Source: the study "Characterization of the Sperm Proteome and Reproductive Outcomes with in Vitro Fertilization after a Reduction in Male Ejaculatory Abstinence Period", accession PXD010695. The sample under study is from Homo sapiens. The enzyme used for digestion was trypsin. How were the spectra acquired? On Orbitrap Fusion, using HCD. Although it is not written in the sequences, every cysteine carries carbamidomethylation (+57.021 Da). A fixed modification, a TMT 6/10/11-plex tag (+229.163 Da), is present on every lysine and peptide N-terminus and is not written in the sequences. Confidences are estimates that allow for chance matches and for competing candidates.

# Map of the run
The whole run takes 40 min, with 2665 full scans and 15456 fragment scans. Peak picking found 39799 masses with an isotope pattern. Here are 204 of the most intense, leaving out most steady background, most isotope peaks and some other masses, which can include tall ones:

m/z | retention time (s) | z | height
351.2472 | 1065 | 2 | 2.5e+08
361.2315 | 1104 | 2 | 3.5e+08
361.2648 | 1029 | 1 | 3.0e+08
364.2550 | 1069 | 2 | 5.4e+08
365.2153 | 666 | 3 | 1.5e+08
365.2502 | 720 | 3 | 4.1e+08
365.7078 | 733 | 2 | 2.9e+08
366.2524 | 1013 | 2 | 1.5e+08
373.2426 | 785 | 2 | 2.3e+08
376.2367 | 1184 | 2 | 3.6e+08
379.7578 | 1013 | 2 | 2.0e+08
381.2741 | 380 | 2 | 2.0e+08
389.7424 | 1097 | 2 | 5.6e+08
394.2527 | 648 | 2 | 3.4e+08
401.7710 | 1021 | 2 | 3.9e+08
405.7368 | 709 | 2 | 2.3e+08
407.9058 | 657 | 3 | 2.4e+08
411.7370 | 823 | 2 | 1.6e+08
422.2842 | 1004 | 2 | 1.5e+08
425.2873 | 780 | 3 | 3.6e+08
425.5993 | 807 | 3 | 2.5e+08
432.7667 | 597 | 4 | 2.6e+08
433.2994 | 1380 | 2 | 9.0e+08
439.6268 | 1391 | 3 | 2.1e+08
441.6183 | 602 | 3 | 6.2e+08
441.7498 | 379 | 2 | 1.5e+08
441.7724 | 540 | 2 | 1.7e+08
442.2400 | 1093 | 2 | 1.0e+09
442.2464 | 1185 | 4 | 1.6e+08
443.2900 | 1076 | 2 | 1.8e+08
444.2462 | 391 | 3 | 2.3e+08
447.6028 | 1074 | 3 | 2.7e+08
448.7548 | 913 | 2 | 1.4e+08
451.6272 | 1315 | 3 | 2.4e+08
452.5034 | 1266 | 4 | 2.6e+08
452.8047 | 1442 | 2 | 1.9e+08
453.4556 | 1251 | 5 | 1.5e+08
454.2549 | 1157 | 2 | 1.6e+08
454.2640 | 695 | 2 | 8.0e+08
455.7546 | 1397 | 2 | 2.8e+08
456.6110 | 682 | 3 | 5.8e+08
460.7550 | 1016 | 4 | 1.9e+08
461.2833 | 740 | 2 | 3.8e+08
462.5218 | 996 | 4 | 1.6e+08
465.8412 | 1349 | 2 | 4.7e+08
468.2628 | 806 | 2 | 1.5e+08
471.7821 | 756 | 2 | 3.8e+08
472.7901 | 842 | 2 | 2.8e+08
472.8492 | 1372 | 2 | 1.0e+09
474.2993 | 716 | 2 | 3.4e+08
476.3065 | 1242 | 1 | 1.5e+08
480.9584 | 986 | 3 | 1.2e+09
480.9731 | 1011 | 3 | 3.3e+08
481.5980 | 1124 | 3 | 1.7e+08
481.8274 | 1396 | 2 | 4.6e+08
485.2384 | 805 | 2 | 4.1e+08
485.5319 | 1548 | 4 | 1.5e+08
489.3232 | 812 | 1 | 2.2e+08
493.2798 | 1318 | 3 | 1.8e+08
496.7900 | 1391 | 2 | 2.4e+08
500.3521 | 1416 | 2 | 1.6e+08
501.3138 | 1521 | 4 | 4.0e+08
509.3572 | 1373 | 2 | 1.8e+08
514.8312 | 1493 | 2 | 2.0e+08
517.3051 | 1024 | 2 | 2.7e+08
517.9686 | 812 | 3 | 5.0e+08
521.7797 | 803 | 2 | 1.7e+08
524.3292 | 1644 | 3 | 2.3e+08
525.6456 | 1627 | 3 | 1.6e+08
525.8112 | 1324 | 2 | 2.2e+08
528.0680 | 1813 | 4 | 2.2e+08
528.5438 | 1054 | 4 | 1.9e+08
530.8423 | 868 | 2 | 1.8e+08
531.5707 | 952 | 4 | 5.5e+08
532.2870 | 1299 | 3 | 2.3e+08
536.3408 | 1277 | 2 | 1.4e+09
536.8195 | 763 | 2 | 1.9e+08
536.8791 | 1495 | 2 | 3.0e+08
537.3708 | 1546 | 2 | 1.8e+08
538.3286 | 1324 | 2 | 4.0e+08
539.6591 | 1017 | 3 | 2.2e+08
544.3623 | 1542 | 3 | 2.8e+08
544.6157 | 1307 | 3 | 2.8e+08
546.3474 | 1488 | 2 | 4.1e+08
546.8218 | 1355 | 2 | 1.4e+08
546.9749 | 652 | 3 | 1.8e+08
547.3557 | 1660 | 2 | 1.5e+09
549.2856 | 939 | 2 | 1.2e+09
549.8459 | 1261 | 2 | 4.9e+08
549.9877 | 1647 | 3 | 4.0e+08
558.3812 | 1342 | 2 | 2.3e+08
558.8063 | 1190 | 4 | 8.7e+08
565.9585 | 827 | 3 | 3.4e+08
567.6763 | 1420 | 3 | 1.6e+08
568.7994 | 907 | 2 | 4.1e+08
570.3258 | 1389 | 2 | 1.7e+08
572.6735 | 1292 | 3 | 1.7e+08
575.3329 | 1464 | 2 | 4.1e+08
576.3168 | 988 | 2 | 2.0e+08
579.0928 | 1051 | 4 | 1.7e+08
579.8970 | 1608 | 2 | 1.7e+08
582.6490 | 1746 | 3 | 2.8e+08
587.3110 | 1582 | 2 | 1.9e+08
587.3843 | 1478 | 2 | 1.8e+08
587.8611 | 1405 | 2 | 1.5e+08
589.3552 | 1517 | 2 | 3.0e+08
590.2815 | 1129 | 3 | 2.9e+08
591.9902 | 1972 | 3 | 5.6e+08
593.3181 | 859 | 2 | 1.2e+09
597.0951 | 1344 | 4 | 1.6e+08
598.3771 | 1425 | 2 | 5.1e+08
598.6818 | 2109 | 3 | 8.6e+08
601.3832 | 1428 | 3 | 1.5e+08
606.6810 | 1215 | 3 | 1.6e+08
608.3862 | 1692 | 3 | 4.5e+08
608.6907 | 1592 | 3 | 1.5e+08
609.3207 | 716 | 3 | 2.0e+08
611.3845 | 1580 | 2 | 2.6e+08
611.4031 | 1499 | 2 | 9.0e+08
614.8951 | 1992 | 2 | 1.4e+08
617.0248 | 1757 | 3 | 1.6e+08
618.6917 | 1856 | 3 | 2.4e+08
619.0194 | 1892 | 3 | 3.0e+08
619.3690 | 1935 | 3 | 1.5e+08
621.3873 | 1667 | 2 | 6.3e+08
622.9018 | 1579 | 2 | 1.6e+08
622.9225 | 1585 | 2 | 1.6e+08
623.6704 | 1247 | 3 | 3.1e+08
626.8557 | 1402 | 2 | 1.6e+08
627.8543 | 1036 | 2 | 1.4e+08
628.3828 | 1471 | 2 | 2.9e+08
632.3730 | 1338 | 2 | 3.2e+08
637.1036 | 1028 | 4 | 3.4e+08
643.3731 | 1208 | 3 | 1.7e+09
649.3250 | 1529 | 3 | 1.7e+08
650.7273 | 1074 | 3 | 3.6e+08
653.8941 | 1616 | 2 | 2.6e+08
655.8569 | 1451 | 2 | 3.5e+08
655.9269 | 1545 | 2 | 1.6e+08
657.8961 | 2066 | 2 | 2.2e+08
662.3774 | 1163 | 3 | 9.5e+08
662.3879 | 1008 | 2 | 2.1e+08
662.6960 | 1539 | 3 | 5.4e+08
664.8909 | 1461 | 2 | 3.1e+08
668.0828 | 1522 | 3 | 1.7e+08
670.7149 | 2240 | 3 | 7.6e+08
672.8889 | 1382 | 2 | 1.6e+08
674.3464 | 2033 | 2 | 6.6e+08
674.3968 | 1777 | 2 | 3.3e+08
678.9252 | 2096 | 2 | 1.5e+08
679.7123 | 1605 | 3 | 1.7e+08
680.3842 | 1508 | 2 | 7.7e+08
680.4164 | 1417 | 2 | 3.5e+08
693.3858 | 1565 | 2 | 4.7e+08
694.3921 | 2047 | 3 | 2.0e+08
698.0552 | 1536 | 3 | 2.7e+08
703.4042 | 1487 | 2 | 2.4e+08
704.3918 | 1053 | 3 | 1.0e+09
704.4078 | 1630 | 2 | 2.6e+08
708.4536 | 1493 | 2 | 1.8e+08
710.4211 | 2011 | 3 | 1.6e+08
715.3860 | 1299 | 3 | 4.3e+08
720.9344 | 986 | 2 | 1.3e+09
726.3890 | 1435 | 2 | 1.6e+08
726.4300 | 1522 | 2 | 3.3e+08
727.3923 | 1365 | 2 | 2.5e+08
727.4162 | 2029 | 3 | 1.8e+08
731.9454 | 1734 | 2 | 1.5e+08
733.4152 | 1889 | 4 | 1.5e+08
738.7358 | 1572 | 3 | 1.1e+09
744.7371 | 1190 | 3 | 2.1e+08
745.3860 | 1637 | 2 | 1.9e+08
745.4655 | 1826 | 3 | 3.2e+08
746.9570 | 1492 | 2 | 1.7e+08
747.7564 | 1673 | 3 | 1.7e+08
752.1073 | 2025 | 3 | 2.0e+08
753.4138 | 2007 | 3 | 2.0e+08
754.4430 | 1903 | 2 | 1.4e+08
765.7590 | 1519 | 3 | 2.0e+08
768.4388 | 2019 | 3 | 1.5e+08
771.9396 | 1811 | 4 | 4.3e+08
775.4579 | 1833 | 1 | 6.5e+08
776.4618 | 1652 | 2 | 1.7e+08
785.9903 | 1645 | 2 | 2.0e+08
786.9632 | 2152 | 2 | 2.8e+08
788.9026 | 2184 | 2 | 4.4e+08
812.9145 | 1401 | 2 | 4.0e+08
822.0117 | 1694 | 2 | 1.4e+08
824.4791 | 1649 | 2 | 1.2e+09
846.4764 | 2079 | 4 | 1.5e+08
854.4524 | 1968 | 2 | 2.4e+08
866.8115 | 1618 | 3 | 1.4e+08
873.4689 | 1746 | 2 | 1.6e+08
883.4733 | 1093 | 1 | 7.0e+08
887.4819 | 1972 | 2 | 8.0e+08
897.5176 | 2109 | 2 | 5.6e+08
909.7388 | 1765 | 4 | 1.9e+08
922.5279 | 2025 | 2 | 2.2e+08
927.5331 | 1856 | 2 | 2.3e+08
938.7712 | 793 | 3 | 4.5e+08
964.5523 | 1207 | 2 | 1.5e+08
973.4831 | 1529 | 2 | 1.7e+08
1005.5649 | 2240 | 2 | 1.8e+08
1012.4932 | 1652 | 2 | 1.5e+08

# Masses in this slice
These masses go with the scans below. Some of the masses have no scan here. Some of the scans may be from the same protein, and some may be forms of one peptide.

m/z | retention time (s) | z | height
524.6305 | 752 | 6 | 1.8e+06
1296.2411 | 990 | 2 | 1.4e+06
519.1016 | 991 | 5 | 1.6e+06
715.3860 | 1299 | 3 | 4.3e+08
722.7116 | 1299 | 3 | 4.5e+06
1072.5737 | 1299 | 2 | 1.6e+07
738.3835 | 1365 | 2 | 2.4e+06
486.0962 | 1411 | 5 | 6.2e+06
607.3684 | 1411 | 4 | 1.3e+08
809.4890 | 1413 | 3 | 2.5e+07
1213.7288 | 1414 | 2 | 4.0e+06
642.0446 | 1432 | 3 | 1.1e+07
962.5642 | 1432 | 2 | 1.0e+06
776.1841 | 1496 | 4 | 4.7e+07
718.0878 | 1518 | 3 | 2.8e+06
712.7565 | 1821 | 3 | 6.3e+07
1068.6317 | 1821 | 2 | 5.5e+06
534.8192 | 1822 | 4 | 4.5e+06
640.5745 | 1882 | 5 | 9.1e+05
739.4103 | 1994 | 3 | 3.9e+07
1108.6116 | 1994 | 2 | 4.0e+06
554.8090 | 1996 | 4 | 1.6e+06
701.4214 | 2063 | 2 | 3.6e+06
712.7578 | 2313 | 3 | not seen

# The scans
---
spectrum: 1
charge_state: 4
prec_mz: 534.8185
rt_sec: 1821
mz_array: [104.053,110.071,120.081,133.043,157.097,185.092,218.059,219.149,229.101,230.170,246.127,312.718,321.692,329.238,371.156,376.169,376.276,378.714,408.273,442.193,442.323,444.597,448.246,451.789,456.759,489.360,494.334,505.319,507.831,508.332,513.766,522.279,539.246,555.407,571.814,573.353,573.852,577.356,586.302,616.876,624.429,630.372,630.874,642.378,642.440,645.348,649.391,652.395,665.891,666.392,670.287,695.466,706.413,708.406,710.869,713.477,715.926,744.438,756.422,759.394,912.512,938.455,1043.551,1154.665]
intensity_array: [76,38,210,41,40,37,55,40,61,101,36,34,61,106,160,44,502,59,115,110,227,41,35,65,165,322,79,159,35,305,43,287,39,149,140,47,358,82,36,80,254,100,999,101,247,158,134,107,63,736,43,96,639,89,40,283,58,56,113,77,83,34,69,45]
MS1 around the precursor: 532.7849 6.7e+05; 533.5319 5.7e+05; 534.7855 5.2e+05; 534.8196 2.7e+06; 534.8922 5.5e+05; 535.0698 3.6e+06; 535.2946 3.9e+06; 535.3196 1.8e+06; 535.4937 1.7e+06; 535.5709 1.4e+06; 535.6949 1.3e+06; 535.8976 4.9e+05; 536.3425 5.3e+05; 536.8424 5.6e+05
Candidate sequences:
- KIDSLMNAVGCLK: 0.99
What each peak is:
Imm-M: 104.053
Imm-C(cam): 133.043
int(VG): 157.097
int(GC): 218.059
whole tag: 230.170
y1: 376.276
b3 2+: 408.273
b4 2+: 451.789
y2: 489.360
b5 2+: 508.332
b6 2+: 573.852
b7 2+: 630.874
y3: 649.391
b8 2+: 666.392
y4: 706.413
b9 2+: 715.926
b10 2+: 744.438

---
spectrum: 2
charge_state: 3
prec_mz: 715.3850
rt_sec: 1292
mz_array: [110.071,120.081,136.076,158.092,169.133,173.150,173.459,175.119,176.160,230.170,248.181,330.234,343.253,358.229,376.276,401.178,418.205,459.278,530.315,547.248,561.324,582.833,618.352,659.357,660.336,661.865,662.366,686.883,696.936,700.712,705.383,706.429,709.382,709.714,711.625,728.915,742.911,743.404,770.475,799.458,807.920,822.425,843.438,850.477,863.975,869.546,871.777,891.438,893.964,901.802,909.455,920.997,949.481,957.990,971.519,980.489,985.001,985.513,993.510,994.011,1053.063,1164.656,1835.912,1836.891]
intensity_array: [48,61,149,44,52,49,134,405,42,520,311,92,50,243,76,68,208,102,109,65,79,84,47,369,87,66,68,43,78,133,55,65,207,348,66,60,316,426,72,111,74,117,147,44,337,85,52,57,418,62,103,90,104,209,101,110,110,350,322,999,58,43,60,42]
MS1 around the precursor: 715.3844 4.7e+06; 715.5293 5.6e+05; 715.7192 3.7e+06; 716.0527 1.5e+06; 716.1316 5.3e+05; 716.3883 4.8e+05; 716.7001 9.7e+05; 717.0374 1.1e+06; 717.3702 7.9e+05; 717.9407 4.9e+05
Candidate sequences:
- QTAEYSAFKLENER: 0.99
What each peak is:
Imm-F: 120.081
Imm-Y: 136.076
y1-NH3: 158.092
y1: 175.119
whole tag: 230.170
a1: 330.234
b1: 358.229
y3-NH3: 401.178
y3: 418.205
b2: 459.278
b3: 530.315
y4: 547.248
y7 2+: 582.833
y8 2+: 618.352
b4: 659.357
y5: 660.336
y9 2+: 661.865
y9 2+ M+1: 662.366
parent-H2O 3+: 709.382
parent-NH3 3+: 709.714
b9 2+: 742.911
y10 2+: 743.404
b10 2+: 799.458
y11 2+: 807.920
b5: 822.425
y12 2+: 843.438
b11 2+: 863.975
b6-H2O: 891.438
y13 2+: 893.964
b6: 909.455
b12 2+: 920.997
b7: 980.489
b13 2+: 985.513
y7: 1164.656

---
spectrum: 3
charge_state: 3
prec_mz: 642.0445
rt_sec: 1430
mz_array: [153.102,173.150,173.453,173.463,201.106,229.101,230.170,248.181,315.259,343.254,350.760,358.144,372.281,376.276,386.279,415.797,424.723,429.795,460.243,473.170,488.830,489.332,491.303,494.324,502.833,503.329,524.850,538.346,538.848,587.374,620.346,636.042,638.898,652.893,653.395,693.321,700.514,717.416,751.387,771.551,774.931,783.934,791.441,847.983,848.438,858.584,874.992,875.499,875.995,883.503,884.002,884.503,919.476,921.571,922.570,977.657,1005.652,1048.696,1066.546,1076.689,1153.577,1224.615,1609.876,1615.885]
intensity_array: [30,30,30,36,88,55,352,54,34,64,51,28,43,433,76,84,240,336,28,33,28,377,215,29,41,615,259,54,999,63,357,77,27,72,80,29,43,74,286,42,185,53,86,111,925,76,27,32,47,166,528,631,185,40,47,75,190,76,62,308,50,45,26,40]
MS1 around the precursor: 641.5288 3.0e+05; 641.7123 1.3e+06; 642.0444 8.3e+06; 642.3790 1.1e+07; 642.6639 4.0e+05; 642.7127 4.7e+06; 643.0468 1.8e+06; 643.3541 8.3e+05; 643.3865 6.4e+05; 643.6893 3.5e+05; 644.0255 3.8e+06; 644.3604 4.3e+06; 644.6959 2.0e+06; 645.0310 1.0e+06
Candidate sequences:
- LKASFAPMEDK: 0.99
What each peak is:
int(PM-CO): 201.106
int(PM): 229.101
whole tag: 230.170
a1: 315.259
b1: 343.254
b2 2+: 350.760
int(PME): 358.144
y1: 376.276
b3 2+: 386.279
y5 2+: 424.723
b4 2+: 429.795
y6 2+: 460.243
int(PMED): 473.170
y2: 491.303
b5-H2O 2+: 494.324
b5 2+: 503.329
b6 2+: 538.848
b7 2+: 587.374
y3: 620.346
parent-H2O 3+: 636.042
b8 2+: 652.893
b8 2+ M+1: 653.395
b2: 700.514
b9 2+: 717.416
y4: 751.387
b3: 771.551
b10 2+: 774.931
y10 2+: 791.441
y5: 848.438
b4: 858.584
y6: 919.476
a5: 977.657
b5: 1005.652
a6: 1048.696
y7: 1066.546
b6: 1076.689
y8: 1153.577
y9: 1224.615

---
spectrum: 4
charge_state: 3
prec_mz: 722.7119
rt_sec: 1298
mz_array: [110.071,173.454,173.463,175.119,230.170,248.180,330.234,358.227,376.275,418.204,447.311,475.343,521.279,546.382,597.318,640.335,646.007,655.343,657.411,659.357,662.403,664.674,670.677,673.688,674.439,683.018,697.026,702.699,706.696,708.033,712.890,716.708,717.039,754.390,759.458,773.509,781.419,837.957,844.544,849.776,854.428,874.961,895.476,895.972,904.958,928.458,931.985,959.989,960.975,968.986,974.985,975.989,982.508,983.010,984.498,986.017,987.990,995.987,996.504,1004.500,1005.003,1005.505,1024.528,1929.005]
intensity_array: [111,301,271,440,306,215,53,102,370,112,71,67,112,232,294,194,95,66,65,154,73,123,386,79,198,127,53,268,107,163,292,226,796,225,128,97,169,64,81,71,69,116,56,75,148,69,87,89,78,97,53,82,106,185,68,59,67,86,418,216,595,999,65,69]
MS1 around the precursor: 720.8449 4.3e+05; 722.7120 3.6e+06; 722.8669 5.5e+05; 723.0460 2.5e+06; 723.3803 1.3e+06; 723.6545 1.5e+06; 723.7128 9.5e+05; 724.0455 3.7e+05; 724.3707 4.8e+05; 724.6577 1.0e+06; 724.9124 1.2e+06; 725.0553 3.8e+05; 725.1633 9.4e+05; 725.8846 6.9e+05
Candidate sequences:
- QTAEYSAFKLENER and a sodium ion in place of a proton (+21.982 Da), position not fixed by the fragments: 0.40
What each peak is:
y1: 175.119
whole tag: 230.170
a1: 330.234
b1: 358.227
y3: 418.204
b4: 659.357
parent-H2O 3+: 716.708
parent-NH3 3+: 717.039
y10 2+: 754.390
y12 2+: 854.428
b11 2+: 874.961
y13 2+: 904.958
b12 2+: 931.985
b13-NH3 2+: 987.990
b13 2+: 996.504

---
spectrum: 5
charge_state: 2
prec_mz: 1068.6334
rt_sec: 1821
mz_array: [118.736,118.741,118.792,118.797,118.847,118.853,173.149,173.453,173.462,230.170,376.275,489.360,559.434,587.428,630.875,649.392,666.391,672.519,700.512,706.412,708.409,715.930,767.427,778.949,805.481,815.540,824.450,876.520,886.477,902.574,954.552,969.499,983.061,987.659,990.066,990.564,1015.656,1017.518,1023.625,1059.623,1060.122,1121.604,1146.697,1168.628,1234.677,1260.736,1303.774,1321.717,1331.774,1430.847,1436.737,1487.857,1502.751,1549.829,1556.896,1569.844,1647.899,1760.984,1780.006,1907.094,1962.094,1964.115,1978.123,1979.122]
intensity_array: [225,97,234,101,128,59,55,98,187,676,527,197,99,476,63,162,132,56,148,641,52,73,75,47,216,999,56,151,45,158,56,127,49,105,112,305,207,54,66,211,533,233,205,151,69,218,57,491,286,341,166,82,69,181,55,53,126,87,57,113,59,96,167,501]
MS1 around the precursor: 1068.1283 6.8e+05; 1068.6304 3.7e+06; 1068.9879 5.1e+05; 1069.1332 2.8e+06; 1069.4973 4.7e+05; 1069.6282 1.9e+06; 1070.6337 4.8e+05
Same neutral mass as scan 1, at another charge and at about the same time. The peaks in common include that scan's b7 2+, b8 2+, b9 2+, y1, y2, y3 and y4.
Candidate sequences:
- KIDSLMNAVGCLK: 0.99
What each peak is:
whole tag: 230.170
y1: 376.275
y2: 489.360
a1: 559.434
b1: 587.428
b7 2+: 630.875
y3: 649.392
b8 2+: 666.391
a2: 672.519
b2: 700.512
y4: 706.412
b9 2+: 715.930
y5: 805.481
b3: 815.540
b11 2+: 824.450
y6: 876.520
b4: 902.574
a5: 987.659
y7: 990.564
b5: 1015.656
parent-H2O 2+: 1059.623
parent-NH3 2+: 1060.122
y8: 1121.604
b6: 1146.697
y9: 1234.677
b7: 1260.736
a8: 1303.774
y10: 1321.717
b8: 1331.774
b9: 1430.847
y11: 1436.737
b10: 1487.857
y12: 1549.829
b11: 1647.899
b12: 1760.984

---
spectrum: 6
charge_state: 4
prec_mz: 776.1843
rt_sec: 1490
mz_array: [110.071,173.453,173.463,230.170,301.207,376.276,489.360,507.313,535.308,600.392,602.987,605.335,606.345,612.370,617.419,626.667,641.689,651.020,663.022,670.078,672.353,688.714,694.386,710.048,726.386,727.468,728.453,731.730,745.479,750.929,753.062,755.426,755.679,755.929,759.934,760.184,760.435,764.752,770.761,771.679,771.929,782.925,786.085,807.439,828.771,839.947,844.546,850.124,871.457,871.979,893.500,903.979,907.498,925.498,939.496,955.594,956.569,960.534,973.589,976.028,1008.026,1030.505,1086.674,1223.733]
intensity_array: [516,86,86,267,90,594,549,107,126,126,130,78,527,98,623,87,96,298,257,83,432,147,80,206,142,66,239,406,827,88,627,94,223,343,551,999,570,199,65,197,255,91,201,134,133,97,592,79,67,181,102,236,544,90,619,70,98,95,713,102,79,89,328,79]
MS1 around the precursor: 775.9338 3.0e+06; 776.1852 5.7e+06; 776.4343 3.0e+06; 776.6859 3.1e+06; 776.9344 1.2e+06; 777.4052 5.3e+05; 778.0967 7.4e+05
Candidate sequences:
- ASFAPM(ox)EDKLNQAHLEVQQLK isolated at M+1: 0.98
What each peak is:
Imm-H: 110.071
whole tag: 230.170
b1: 301.207
y1: 376.276
y2: 489.360
a3: 507.313
b3: 535.308
y3-NH3: 600.392
b4: 606.345
y8 2+: 612.370
y3: 617.419
b14 3+: 672.353
b15 3+: 710.048
b9 2+: 726.386
y4-H2O: 727.468
y4-NH3: 728.453
y4: 745.479
b16 3+: 753.062
y11-H2O 2+: 759.934
y11-H2O 2+ M+1: 760.435
parent-NH3 4+: 771.679
parent-NH3 4+ M+1: 771.929
b10 2+: 782.925
b17 3+: 786.085
b18 3+: 828.771
b11 2+: 839.947
y5: 844.546
b19 3+: 871.457
b12 2+: 903.979
b13 2+: 939.496
y6-NH3: 956.569
y6: 973.589
b14 2+: 1008.026
b8-CH4SO: 1030.505
y7: 1086.674
y8: 1223.733

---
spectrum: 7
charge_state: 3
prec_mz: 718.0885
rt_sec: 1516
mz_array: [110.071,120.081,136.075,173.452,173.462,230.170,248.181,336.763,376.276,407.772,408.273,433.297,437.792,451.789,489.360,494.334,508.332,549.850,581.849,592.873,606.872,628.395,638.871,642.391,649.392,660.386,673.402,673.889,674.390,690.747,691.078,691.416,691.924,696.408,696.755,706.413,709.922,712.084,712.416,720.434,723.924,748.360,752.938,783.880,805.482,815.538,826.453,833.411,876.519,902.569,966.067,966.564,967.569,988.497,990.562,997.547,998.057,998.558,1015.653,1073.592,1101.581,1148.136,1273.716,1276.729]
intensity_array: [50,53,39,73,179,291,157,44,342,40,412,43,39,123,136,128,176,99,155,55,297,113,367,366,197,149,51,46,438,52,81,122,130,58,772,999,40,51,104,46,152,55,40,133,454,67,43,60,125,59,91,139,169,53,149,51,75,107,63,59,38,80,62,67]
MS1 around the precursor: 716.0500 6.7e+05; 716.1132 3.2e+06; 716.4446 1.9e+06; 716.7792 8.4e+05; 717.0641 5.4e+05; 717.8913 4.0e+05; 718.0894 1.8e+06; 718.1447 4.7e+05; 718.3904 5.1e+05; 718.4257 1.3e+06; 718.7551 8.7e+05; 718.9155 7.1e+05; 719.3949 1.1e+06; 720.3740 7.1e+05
Against scan 5, the neutral mass is about 15.99 Da heavier. Recurring here: that scan's b5, y1, y2, y3, y4, y5, y6 and y7. Shifted by that mass, divided by the ion's charge: scan 5's b7 to 1276.729, b7 2+ to 638.871, b8 2+ to 674.390, b9 2+ to 723.924.
Candidate sequences:
- KIDSLM(ox)NAVGCLK: 0.99
What each peak is:
whole tag: 230.170
y1: 376.276
b3 2+: 408.273
b4 2+: 451.789
y2: 489.360
b5 2+: 508.332
b6 2+: 581.849
b7 2+: 638.871
y3: 649.392
b8 2+: 674.390
parent-CH4SO 3+: 696.755
y4: 706.413
parent-H2O 3+: 712.084
parent-NH3 3+: 712.416
b9 2+: 723.924
y5: 805.482
b3: 815.538
y6: 876.519
b4: 902.569
y7: 990.562
b5: 1015.653
y8-CH4SO: 1073.592
y10-CH4SO: 1273.716
b7: 1276.729

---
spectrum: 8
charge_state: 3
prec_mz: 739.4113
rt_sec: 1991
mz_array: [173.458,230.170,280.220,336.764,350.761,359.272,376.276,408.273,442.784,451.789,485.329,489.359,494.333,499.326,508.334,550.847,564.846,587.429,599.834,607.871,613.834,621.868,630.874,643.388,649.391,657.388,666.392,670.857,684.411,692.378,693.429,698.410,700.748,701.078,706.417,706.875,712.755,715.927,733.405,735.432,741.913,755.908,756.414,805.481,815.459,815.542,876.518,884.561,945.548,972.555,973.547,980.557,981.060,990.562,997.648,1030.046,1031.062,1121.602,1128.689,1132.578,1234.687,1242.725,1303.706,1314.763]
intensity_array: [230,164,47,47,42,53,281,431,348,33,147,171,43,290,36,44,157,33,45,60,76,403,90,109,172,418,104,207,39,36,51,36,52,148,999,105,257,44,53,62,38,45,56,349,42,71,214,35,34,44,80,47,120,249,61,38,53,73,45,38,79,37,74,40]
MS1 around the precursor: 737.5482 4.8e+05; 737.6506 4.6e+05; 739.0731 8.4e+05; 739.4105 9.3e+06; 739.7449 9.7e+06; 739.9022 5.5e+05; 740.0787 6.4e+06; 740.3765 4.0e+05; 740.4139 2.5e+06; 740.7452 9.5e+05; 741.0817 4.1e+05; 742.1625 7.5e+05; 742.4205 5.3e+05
Compared with scan 5, this peptide measures about 79.96 Da heavier. The peaks in common include that scan's y2, y3, y4, y5, y6, y7, y8 and y9. Shifted by that mass, divided by the ion's charge: scan 5's b7 2+ to 670.857, b9 2+ to 755.908.
Candidate sequences:
- KIDS(ph)LMNAVGCLK: 0.99
What each peak is:
whole tag: 230.170
b2 2+: 350.761
y1: 376.276
b3 2+: 408.273
b4-H3PO4 2+: 442.784
y2: 489.359
b5-H3PO4 2+: 499.326
b6-H3PO4 2+: 564.846
b1: 587.429
b6 2+: 613.834
b7-H3PO4 2+: 621.868
y3: 649.391
b8-H3PO4 2+: 657.388
b7 2+: 670.857
y4: 706.417
parent-H2O 3+: 733.405
b10-H3PO4 2+: 735.432
b9 2+: 755.908
b9 2+ M+1: 756.414
y5: 805.481
b3: 815.542
y6: 876.518
b4-H3PO4: 884.561
y7: 990.562
b5-H3PO4: 997.648
y8: 1121.602
b6-H3PO4: 1128.689
y9: 1234.687
b7-H3PO4: 1242.725
y10-H3PO4: 1303.706

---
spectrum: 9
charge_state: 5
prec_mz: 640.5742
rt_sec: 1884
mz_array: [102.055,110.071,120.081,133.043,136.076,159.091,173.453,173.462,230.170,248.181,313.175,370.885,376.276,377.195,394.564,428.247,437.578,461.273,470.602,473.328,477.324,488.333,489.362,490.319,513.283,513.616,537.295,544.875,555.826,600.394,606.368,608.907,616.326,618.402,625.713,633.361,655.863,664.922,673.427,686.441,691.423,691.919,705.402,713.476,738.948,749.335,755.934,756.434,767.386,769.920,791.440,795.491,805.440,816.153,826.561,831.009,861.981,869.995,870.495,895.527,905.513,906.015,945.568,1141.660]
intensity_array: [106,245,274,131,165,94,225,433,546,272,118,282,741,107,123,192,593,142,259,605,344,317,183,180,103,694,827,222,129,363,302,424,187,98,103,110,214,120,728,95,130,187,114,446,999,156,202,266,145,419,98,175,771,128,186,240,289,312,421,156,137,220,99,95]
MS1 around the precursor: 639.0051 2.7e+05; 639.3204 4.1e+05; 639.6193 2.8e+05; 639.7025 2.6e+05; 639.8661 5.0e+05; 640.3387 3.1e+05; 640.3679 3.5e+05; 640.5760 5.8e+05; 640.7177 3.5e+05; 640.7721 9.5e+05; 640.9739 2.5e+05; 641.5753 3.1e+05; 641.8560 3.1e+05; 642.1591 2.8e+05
Candidate sequences:
- SGNQHKAEVEAIMEQLKELK: 0.99
What each peak is:
Imm-E: 102.055
Imm-H: 110.071
whole tag: 230.170
b6 3+: 370.885
y1: 376.276
b5 2+: 377.195
b7 3+: 394.564
b8 3+: 437.578
b9 3+: 470.602
y4 2+: 488.333
y2: 489.362
b10 3+: 513.616
b11 3+: 537.295
y5 2+: 544.875
b6 2+: 555.826
y3-H2O: 600.394
y6 2+: 608.907
b4: 616.326
y3: 618.402
b8 2+: 655.863
y7 2+: 673.427
b9 2+: 705.402
int(LKEL): 713.476
y8 2+: 738.948
b10 2+: 769.920
y9 2+: 795.491
b11 2+: 805.440
y15 3+: 816.153
y10 2+: 831.009
b12 2+: 861.981
y11 2+: 895.527

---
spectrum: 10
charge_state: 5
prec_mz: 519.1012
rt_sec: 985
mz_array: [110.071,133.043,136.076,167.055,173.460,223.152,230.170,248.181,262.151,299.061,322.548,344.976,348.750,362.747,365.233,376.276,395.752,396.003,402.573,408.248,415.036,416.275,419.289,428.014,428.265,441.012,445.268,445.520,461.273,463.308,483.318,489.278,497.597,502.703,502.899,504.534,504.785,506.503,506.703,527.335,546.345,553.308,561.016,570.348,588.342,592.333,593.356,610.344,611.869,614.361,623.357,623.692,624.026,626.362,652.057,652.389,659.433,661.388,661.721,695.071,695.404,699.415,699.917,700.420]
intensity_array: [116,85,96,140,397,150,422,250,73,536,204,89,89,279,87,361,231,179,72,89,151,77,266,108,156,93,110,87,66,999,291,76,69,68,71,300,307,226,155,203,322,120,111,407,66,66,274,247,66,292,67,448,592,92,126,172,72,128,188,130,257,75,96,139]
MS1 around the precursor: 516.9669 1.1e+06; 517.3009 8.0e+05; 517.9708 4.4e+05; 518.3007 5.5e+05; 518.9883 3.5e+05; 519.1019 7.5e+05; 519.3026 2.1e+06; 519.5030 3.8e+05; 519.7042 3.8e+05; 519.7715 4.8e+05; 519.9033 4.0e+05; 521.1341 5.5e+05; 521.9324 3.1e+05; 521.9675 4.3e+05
Candidate sequences:
- KHLQQEKECLM(ox)SK: 0.99
What each peak is:
Imm-H: 110.071
Imm-C(cam): 133.043
y2-H2O 2+: 223.152
whole tag: 230.170
b4 3+: 322.548
b2 2+: 362.747
b5 3+: 365.233
y1: 376.276
b6 3+: 408.248
b3 2+: 419.289
y2: 463.308
b4 2+: 483.318
b7 3+: 527.335
y3-CH4SO: 546.345
b8 3+: 570.348
y3-H2O: 592.333
y3: 610.344
b6 2+: 611.869
b9 3+: 623.692
b9 3+ M+1: 624.026
y4-CH4SO: 659.433
b10 3+: 661.388
b10 3+ M+1: 661.721

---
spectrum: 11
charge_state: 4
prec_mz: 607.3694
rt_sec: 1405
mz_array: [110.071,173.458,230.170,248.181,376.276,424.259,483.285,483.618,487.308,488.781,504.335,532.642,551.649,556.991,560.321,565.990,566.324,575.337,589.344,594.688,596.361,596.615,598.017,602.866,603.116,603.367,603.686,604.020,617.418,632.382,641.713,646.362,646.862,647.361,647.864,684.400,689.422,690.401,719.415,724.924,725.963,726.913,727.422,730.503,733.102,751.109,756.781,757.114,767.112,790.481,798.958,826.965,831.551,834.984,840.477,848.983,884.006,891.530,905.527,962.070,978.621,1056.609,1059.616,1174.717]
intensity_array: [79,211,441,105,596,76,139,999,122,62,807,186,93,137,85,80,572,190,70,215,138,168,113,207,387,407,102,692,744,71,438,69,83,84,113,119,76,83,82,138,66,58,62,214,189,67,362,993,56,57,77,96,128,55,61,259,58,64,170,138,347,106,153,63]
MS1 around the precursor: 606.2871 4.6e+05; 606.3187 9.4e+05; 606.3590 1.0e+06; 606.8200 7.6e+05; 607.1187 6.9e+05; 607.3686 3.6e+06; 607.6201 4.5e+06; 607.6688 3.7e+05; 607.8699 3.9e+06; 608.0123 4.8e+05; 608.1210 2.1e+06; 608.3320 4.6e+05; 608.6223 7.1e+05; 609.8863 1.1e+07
Candidate sequences:
- MKEEKDFTILQK: 0.99
What each peak is:
whole tag: 230.170
y1: 376.276
b3 2+: 424.259
b6 3+: 483.618
y2-NH3: 487.308
b4 2+: 488.781
y2: 504.335
b7 3+: 532.642
b8 3+: 566.324
parent-H2O 4+: 602.866
parent-NH3 4+: 603.116
parent-NH3 4+ M+1: 603.367
b9 3+: 604.020
y3: 617.418
b10 3+: 641.713
b11 3+: 684.400
y11 3+: 689.422
b6 2+: 724.924
y8 2+: 725.963
y4: 730.503
y9 2+: 790.481
y5: 831.551
b8-NH3 2+: 840.477
b8 2+: 848.983
b9 2+: 905.527
b10 2+: 962.070
y6: 978.621

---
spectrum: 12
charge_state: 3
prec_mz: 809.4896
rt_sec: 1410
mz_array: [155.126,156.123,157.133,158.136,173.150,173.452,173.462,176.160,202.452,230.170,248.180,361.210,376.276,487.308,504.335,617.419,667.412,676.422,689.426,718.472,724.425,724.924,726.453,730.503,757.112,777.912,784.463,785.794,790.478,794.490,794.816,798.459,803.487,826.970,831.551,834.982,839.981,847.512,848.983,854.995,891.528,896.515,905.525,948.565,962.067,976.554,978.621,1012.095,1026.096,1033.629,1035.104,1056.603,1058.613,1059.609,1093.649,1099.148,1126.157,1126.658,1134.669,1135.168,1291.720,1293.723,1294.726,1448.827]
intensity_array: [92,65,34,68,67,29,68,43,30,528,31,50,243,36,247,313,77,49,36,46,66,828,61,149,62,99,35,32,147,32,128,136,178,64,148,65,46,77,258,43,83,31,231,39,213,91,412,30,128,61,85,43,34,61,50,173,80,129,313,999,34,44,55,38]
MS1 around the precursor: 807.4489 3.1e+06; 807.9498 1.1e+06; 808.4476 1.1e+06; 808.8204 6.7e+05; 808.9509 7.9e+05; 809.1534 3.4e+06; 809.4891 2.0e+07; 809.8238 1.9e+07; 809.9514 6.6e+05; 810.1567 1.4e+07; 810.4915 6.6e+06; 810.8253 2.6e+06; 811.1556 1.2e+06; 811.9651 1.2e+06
The same neutral mass as scan 11, in a different charge state and at about the same time. The peaks in common include scan 11's y1, y2, y3, y4, y5, y6, y9 2+ and y11 3+.
Candidate sequences:
- MKEEKDFTILQK: 0.99
What each peak is:
whole tag: 230.170
b1: 361.210
y1: 376.276
y2-NH3: 487.308
y2: 504.335
y3: 617.419
b5 2+: 667.412
y11 3+: 689.426
b2: 718.472
b6 2+: 724.924
y4: 730.503
y9 2+: 790.478
b7 2+: 798.459
parent-H2O 3+: 803.487
y5: 831.551
b8-H2O 2+: 839.981
b3: 847.512
b8 2+: 848.983
y10 2+: 854.995
b9-H2O 2+: 896.515
b9 2+: 905.525
a4: 948.565
b10 2+: 962.067
b4: 976.554
y6: 978.621
b11 2+: 1026.096
y11 2+: 1033.629
y7: 1093.649

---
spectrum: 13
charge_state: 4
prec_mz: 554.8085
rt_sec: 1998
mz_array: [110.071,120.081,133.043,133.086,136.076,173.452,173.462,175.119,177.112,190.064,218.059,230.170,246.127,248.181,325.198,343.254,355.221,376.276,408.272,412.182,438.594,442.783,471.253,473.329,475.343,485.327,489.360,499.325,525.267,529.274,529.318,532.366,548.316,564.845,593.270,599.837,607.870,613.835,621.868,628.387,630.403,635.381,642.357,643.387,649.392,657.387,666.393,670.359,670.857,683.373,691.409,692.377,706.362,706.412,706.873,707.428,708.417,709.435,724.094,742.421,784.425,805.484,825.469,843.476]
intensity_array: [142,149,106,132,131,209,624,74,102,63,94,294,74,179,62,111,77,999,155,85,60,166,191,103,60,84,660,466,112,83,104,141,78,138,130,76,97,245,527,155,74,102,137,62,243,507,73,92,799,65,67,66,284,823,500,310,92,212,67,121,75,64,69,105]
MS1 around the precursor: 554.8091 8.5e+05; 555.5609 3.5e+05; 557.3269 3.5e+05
Same neutral mass as scan 8, at another charge and at about the same time. Shared peaks include that scan's b3 2+, b6 2+, b7 2+, y1, y2, y3, y4 and y5.
Candidate sequences:
- KIDS(ph)LMNAVGCLK: 0.99
What each peak is:
Imm-C(cam): 133.043
int(GC-CO): 190.064
int(GC): 218.059
whole tag: 230.170
y3 2+: 325.198
y1: 376.276
b3 2+: 408.272
b4-H3PO4 2+: 442.783
y2: 489.360
b5-H3PO4 2+: 499.325
b5 2+: 548.316
b6-H3PO4 2+: 564.845
b6 2+: 613.835
b7-H3PO4 2+: 621.868
y3: 649.392
b8-H3PO4 2+: 657.387
b7 2+: 670.857
y4: 706.412
b10 2+: 784.425
y5: 805.484

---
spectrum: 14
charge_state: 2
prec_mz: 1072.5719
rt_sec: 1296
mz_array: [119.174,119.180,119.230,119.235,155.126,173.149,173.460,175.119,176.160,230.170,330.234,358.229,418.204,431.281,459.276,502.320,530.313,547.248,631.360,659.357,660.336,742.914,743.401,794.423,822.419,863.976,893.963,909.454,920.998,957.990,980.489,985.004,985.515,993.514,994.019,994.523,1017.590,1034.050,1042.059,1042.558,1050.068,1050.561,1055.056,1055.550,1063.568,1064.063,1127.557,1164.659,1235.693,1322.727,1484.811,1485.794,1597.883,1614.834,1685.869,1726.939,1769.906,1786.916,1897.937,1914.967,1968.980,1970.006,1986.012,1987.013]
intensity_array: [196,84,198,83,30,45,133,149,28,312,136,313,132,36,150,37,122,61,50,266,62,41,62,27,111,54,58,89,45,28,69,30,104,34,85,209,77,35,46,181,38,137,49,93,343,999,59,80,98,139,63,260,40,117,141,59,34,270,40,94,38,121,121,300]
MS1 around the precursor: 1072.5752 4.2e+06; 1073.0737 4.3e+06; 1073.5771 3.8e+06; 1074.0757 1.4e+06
Same neutral mass as scan 2, at another charge and at about the same time. Shared peaks include scan 2's b13 2+, y1, y3, y4, y5, y7, y10 2+ and y13 2+.
Candidate sequences:
- QTAEYSAFKLENER: 0.99
What each peak is:
y1: 175.119
whole tag: 230.170
a1: 330.234
b1: 358.229
y3: 418.204
a2: 431.281
b2: 459.276
a3: 502.320
b3: 530.313
y4: 547.248
a4: 631.360
b4: 659.357
y5: 660.336
b9 2+: 742.914
y10 2+: 743.401
a5: 794.423
b5: 822.419
b11 2+: 863.976
y13 2+: 893.963
b6: 909.454
b12 2+: 920.998
b7: 980.489
b13 2+: 985.515
y6: 1017.590
parent-H2O 2+: 1063.568
parent-NH3 2+: 1064.063
b8: 1127.557
y7: 1164.659
y8: 1235.693
y9: 1322.727
b9: 1484.811
y10: 1485.794
y11: 1614.834
y12: 1685.869
b11: 1726.939
y13-NH3: 1769.906
y13: 1786.916

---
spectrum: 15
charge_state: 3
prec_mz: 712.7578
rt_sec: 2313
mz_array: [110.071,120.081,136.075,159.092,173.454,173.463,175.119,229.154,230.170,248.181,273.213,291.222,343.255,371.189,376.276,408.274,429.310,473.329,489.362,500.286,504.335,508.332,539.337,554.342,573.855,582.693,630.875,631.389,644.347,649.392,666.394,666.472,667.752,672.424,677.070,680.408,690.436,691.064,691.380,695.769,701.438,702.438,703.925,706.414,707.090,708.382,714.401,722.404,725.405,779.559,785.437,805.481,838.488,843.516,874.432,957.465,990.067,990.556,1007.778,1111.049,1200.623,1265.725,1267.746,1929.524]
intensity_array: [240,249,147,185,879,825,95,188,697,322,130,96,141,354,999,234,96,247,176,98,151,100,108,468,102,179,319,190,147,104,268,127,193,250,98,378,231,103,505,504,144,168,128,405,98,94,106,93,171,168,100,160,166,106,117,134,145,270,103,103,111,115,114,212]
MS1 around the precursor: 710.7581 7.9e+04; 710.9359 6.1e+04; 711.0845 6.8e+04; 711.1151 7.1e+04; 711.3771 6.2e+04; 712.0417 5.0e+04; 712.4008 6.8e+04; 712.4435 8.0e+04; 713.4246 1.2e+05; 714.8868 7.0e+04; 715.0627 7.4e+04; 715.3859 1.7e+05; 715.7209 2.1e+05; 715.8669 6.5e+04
Same neutral mass as scan 5, at another charge, but 8 min later. The peaks in common include scan 5's b7 2+, b8 2+, y1, y2, y3, y4, y5 and y7.
Candidate sequences:
- KIDSLMNAVGCLK: 0.98
What each peak is:
whole tag: 230.170
y1: 376.276
b3 2+: 408.274
y2: 489.362
b5 2+: 508.332
b6 2+: 573.855
b7 2+: 630.875
y3: 649.392
b8 2+: 666.394
y4: 706.414
y5: 805.481
y7: 990.556

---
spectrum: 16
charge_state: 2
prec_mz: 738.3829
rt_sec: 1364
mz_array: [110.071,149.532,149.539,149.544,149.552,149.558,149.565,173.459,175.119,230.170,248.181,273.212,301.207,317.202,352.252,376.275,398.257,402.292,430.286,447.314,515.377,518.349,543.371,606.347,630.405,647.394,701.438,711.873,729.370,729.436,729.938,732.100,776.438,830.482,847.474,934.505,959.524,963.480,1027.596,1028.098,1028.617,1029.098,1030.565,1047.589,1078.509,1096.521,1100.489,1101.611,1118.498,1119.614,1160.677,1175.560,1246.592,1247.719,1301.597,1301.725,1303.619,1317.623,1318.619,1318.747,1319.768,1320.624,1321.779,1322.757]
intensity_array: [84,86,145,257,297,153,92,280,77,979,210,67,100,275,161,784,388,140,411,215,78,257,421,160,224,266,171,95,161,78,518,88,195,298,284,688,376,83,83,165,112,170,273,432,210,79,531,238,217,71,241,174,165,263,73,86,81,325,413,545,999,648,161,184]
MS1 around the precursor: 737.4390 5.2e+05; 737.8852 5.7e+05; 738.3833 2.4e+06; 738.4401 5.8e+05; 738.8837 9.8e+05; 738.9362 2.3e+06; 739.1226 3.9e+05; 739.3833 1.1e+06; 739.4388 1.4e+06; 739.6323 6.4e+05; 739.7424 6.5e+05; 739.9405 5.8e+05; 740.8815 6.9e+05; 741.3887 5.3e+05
Candidate sequences:
- ASFAPMEDK + a sodium ion in place of a proton (+21.982 Da) (site open): 0.35
What each peak is:
whole tag: 230.170
a1: 273.212
b1: 301.207
y1: 376.275
b4: 606.347
b7: 963.480
b8: 1100.489
y8: 1175.560

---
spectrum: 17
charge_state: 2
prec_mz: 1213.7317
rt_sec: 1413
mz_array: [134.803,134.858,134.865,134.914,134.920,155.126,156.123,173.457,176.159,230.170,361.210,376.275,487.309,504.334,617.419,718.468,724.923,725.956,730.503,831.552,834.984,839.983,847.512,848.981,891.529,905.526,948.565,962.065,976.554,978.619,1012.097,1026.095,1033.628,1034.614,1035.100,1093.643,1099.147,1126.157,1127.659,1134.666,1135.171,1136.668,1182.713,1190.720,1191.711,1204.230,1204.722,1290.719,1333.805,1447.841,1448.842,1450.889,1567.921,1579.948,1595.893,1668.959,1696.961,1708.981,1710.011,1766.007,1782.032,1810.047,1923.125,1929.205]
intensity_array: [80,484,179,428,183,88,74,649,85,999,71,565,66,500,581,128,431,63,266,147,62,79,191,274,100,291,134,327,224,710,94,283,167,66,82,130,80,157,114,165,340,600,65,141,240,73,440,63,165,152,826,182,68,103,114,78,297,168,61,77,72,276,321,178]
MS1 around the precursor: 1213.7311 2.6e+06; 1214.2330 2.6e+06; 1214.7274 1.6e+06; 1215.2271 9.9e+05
Same neutral mass as scan 11, in a different charge state and at about the same time. Recurring here: scan 11's b10 2+, y1, y2, y3, y4, y5, y6 and y8 2+.
Candidate sequences:
- MKEEKDFTILQK: 0.99
What each peak is:
whole tag: 230.170
b1: 361.210
y1: 376.275
y2-NH3: 487.309
y2: 504.334
y3: 617.419
b2: 718.468
b6 2+: 724.923
y8 2+: 725.956
y4: 730.503
y5: 831.552
b8-H2O 2+: 839.983
b3: 847.512
b8 2+: 848.981
b9 2+: 905.526
a4: 948.565
b10 2+: 962.065
b4: 976.554
y6: 978.619
b11 2+: 1026.095
y11 2+: 1033.628
y7: 1093.643
parent-H2O 2+: 1204.722
b5: 1333.805
b6: 1448.842
a7: 1567.921
y9: 1579.948
b7: 1595.893
a8: 1668.959
b8: 1696.961
y10: 1708.981
b9: 1810.047
b10: 1923.125

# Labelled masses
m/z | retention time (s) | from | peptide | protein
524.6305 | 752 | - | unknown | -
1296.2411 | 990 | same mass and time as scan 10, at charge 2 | KHLQQEKECLM(ox)SK | ODF2
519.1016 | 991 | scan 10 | KHLQQEKECLM(ox)SK | ODF2
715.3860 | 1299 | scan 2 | QTAEYSAFKLENER | ODF2
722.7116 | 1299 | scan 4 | QTAEYSAFKLENER + a sodium ion in place of a proton (+21.982 Da) (site open) (only a guess) | ODF2, if the peptide is right
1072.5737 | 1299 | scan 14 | QTAEYSAFKLENER | ODF2
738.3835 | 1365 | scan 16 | ASFAPMEDK plus a sodium ion in place of a proton (+21.982 Da), site not determined (only a guess) | ODF2, if the peptide is right
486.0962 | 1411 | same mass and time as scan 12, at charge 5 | MKEEKDFTILQK | ODF2
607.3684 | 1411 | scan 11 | MKEEKDFTILQK | ODF2
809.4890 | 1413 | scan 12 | MKEEKDFTILQK | ODF2
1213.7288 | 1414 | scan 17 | MKEEKDFTILQK | ODF2
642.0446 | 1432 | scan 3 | LKASFAPMEDK | ODF2
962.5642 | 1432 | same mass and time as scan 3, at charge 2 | LKASFAPMEDK | ODF2
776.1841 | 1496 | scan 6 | ASFAPM(ox)EDKLNQAHLEVQQLK isolated at M+1 | ODF2
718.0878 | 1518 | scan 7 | KIDSLM(ox)NAVGCLK | ODF2
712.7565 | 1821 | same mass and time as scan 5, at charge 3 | KIDSLMNAVGCLK | ODF2
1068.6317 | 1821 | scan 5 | KIDSLMNAVGCLK | ODF2
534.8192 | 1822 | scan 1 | KIDSLMNAVGCLK | ODF2
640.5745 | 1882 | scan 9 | SGNQHKAEVEAIMEQLKELK | ODF2
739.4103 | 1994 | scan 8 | KIDS(ph)LMNAVGCLK | ODF2
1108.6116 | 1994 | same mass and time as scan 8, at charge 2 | KIDS(ph)LMNAVGCLK | ODF2
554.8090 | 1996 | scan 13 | KIDS(ph)LMNAVGCLK | ODF2
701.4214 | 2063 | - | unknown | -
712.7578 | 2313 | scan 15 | KIDSLMNAVGCLK | ODF2

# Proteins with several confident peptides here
- Scans 1, 2, 3, 5, 6, 7, 8, 9, 10, 11, 12, 13, 14, 15 and 17: 7 peptides of Outer dense fiber protein 2 (ODF2, Q5BJF6). These scans cover residues 126-138, 186-210, 373-392 and 497-533 of its 829 residues. Scans 4 and 16 may belong here too.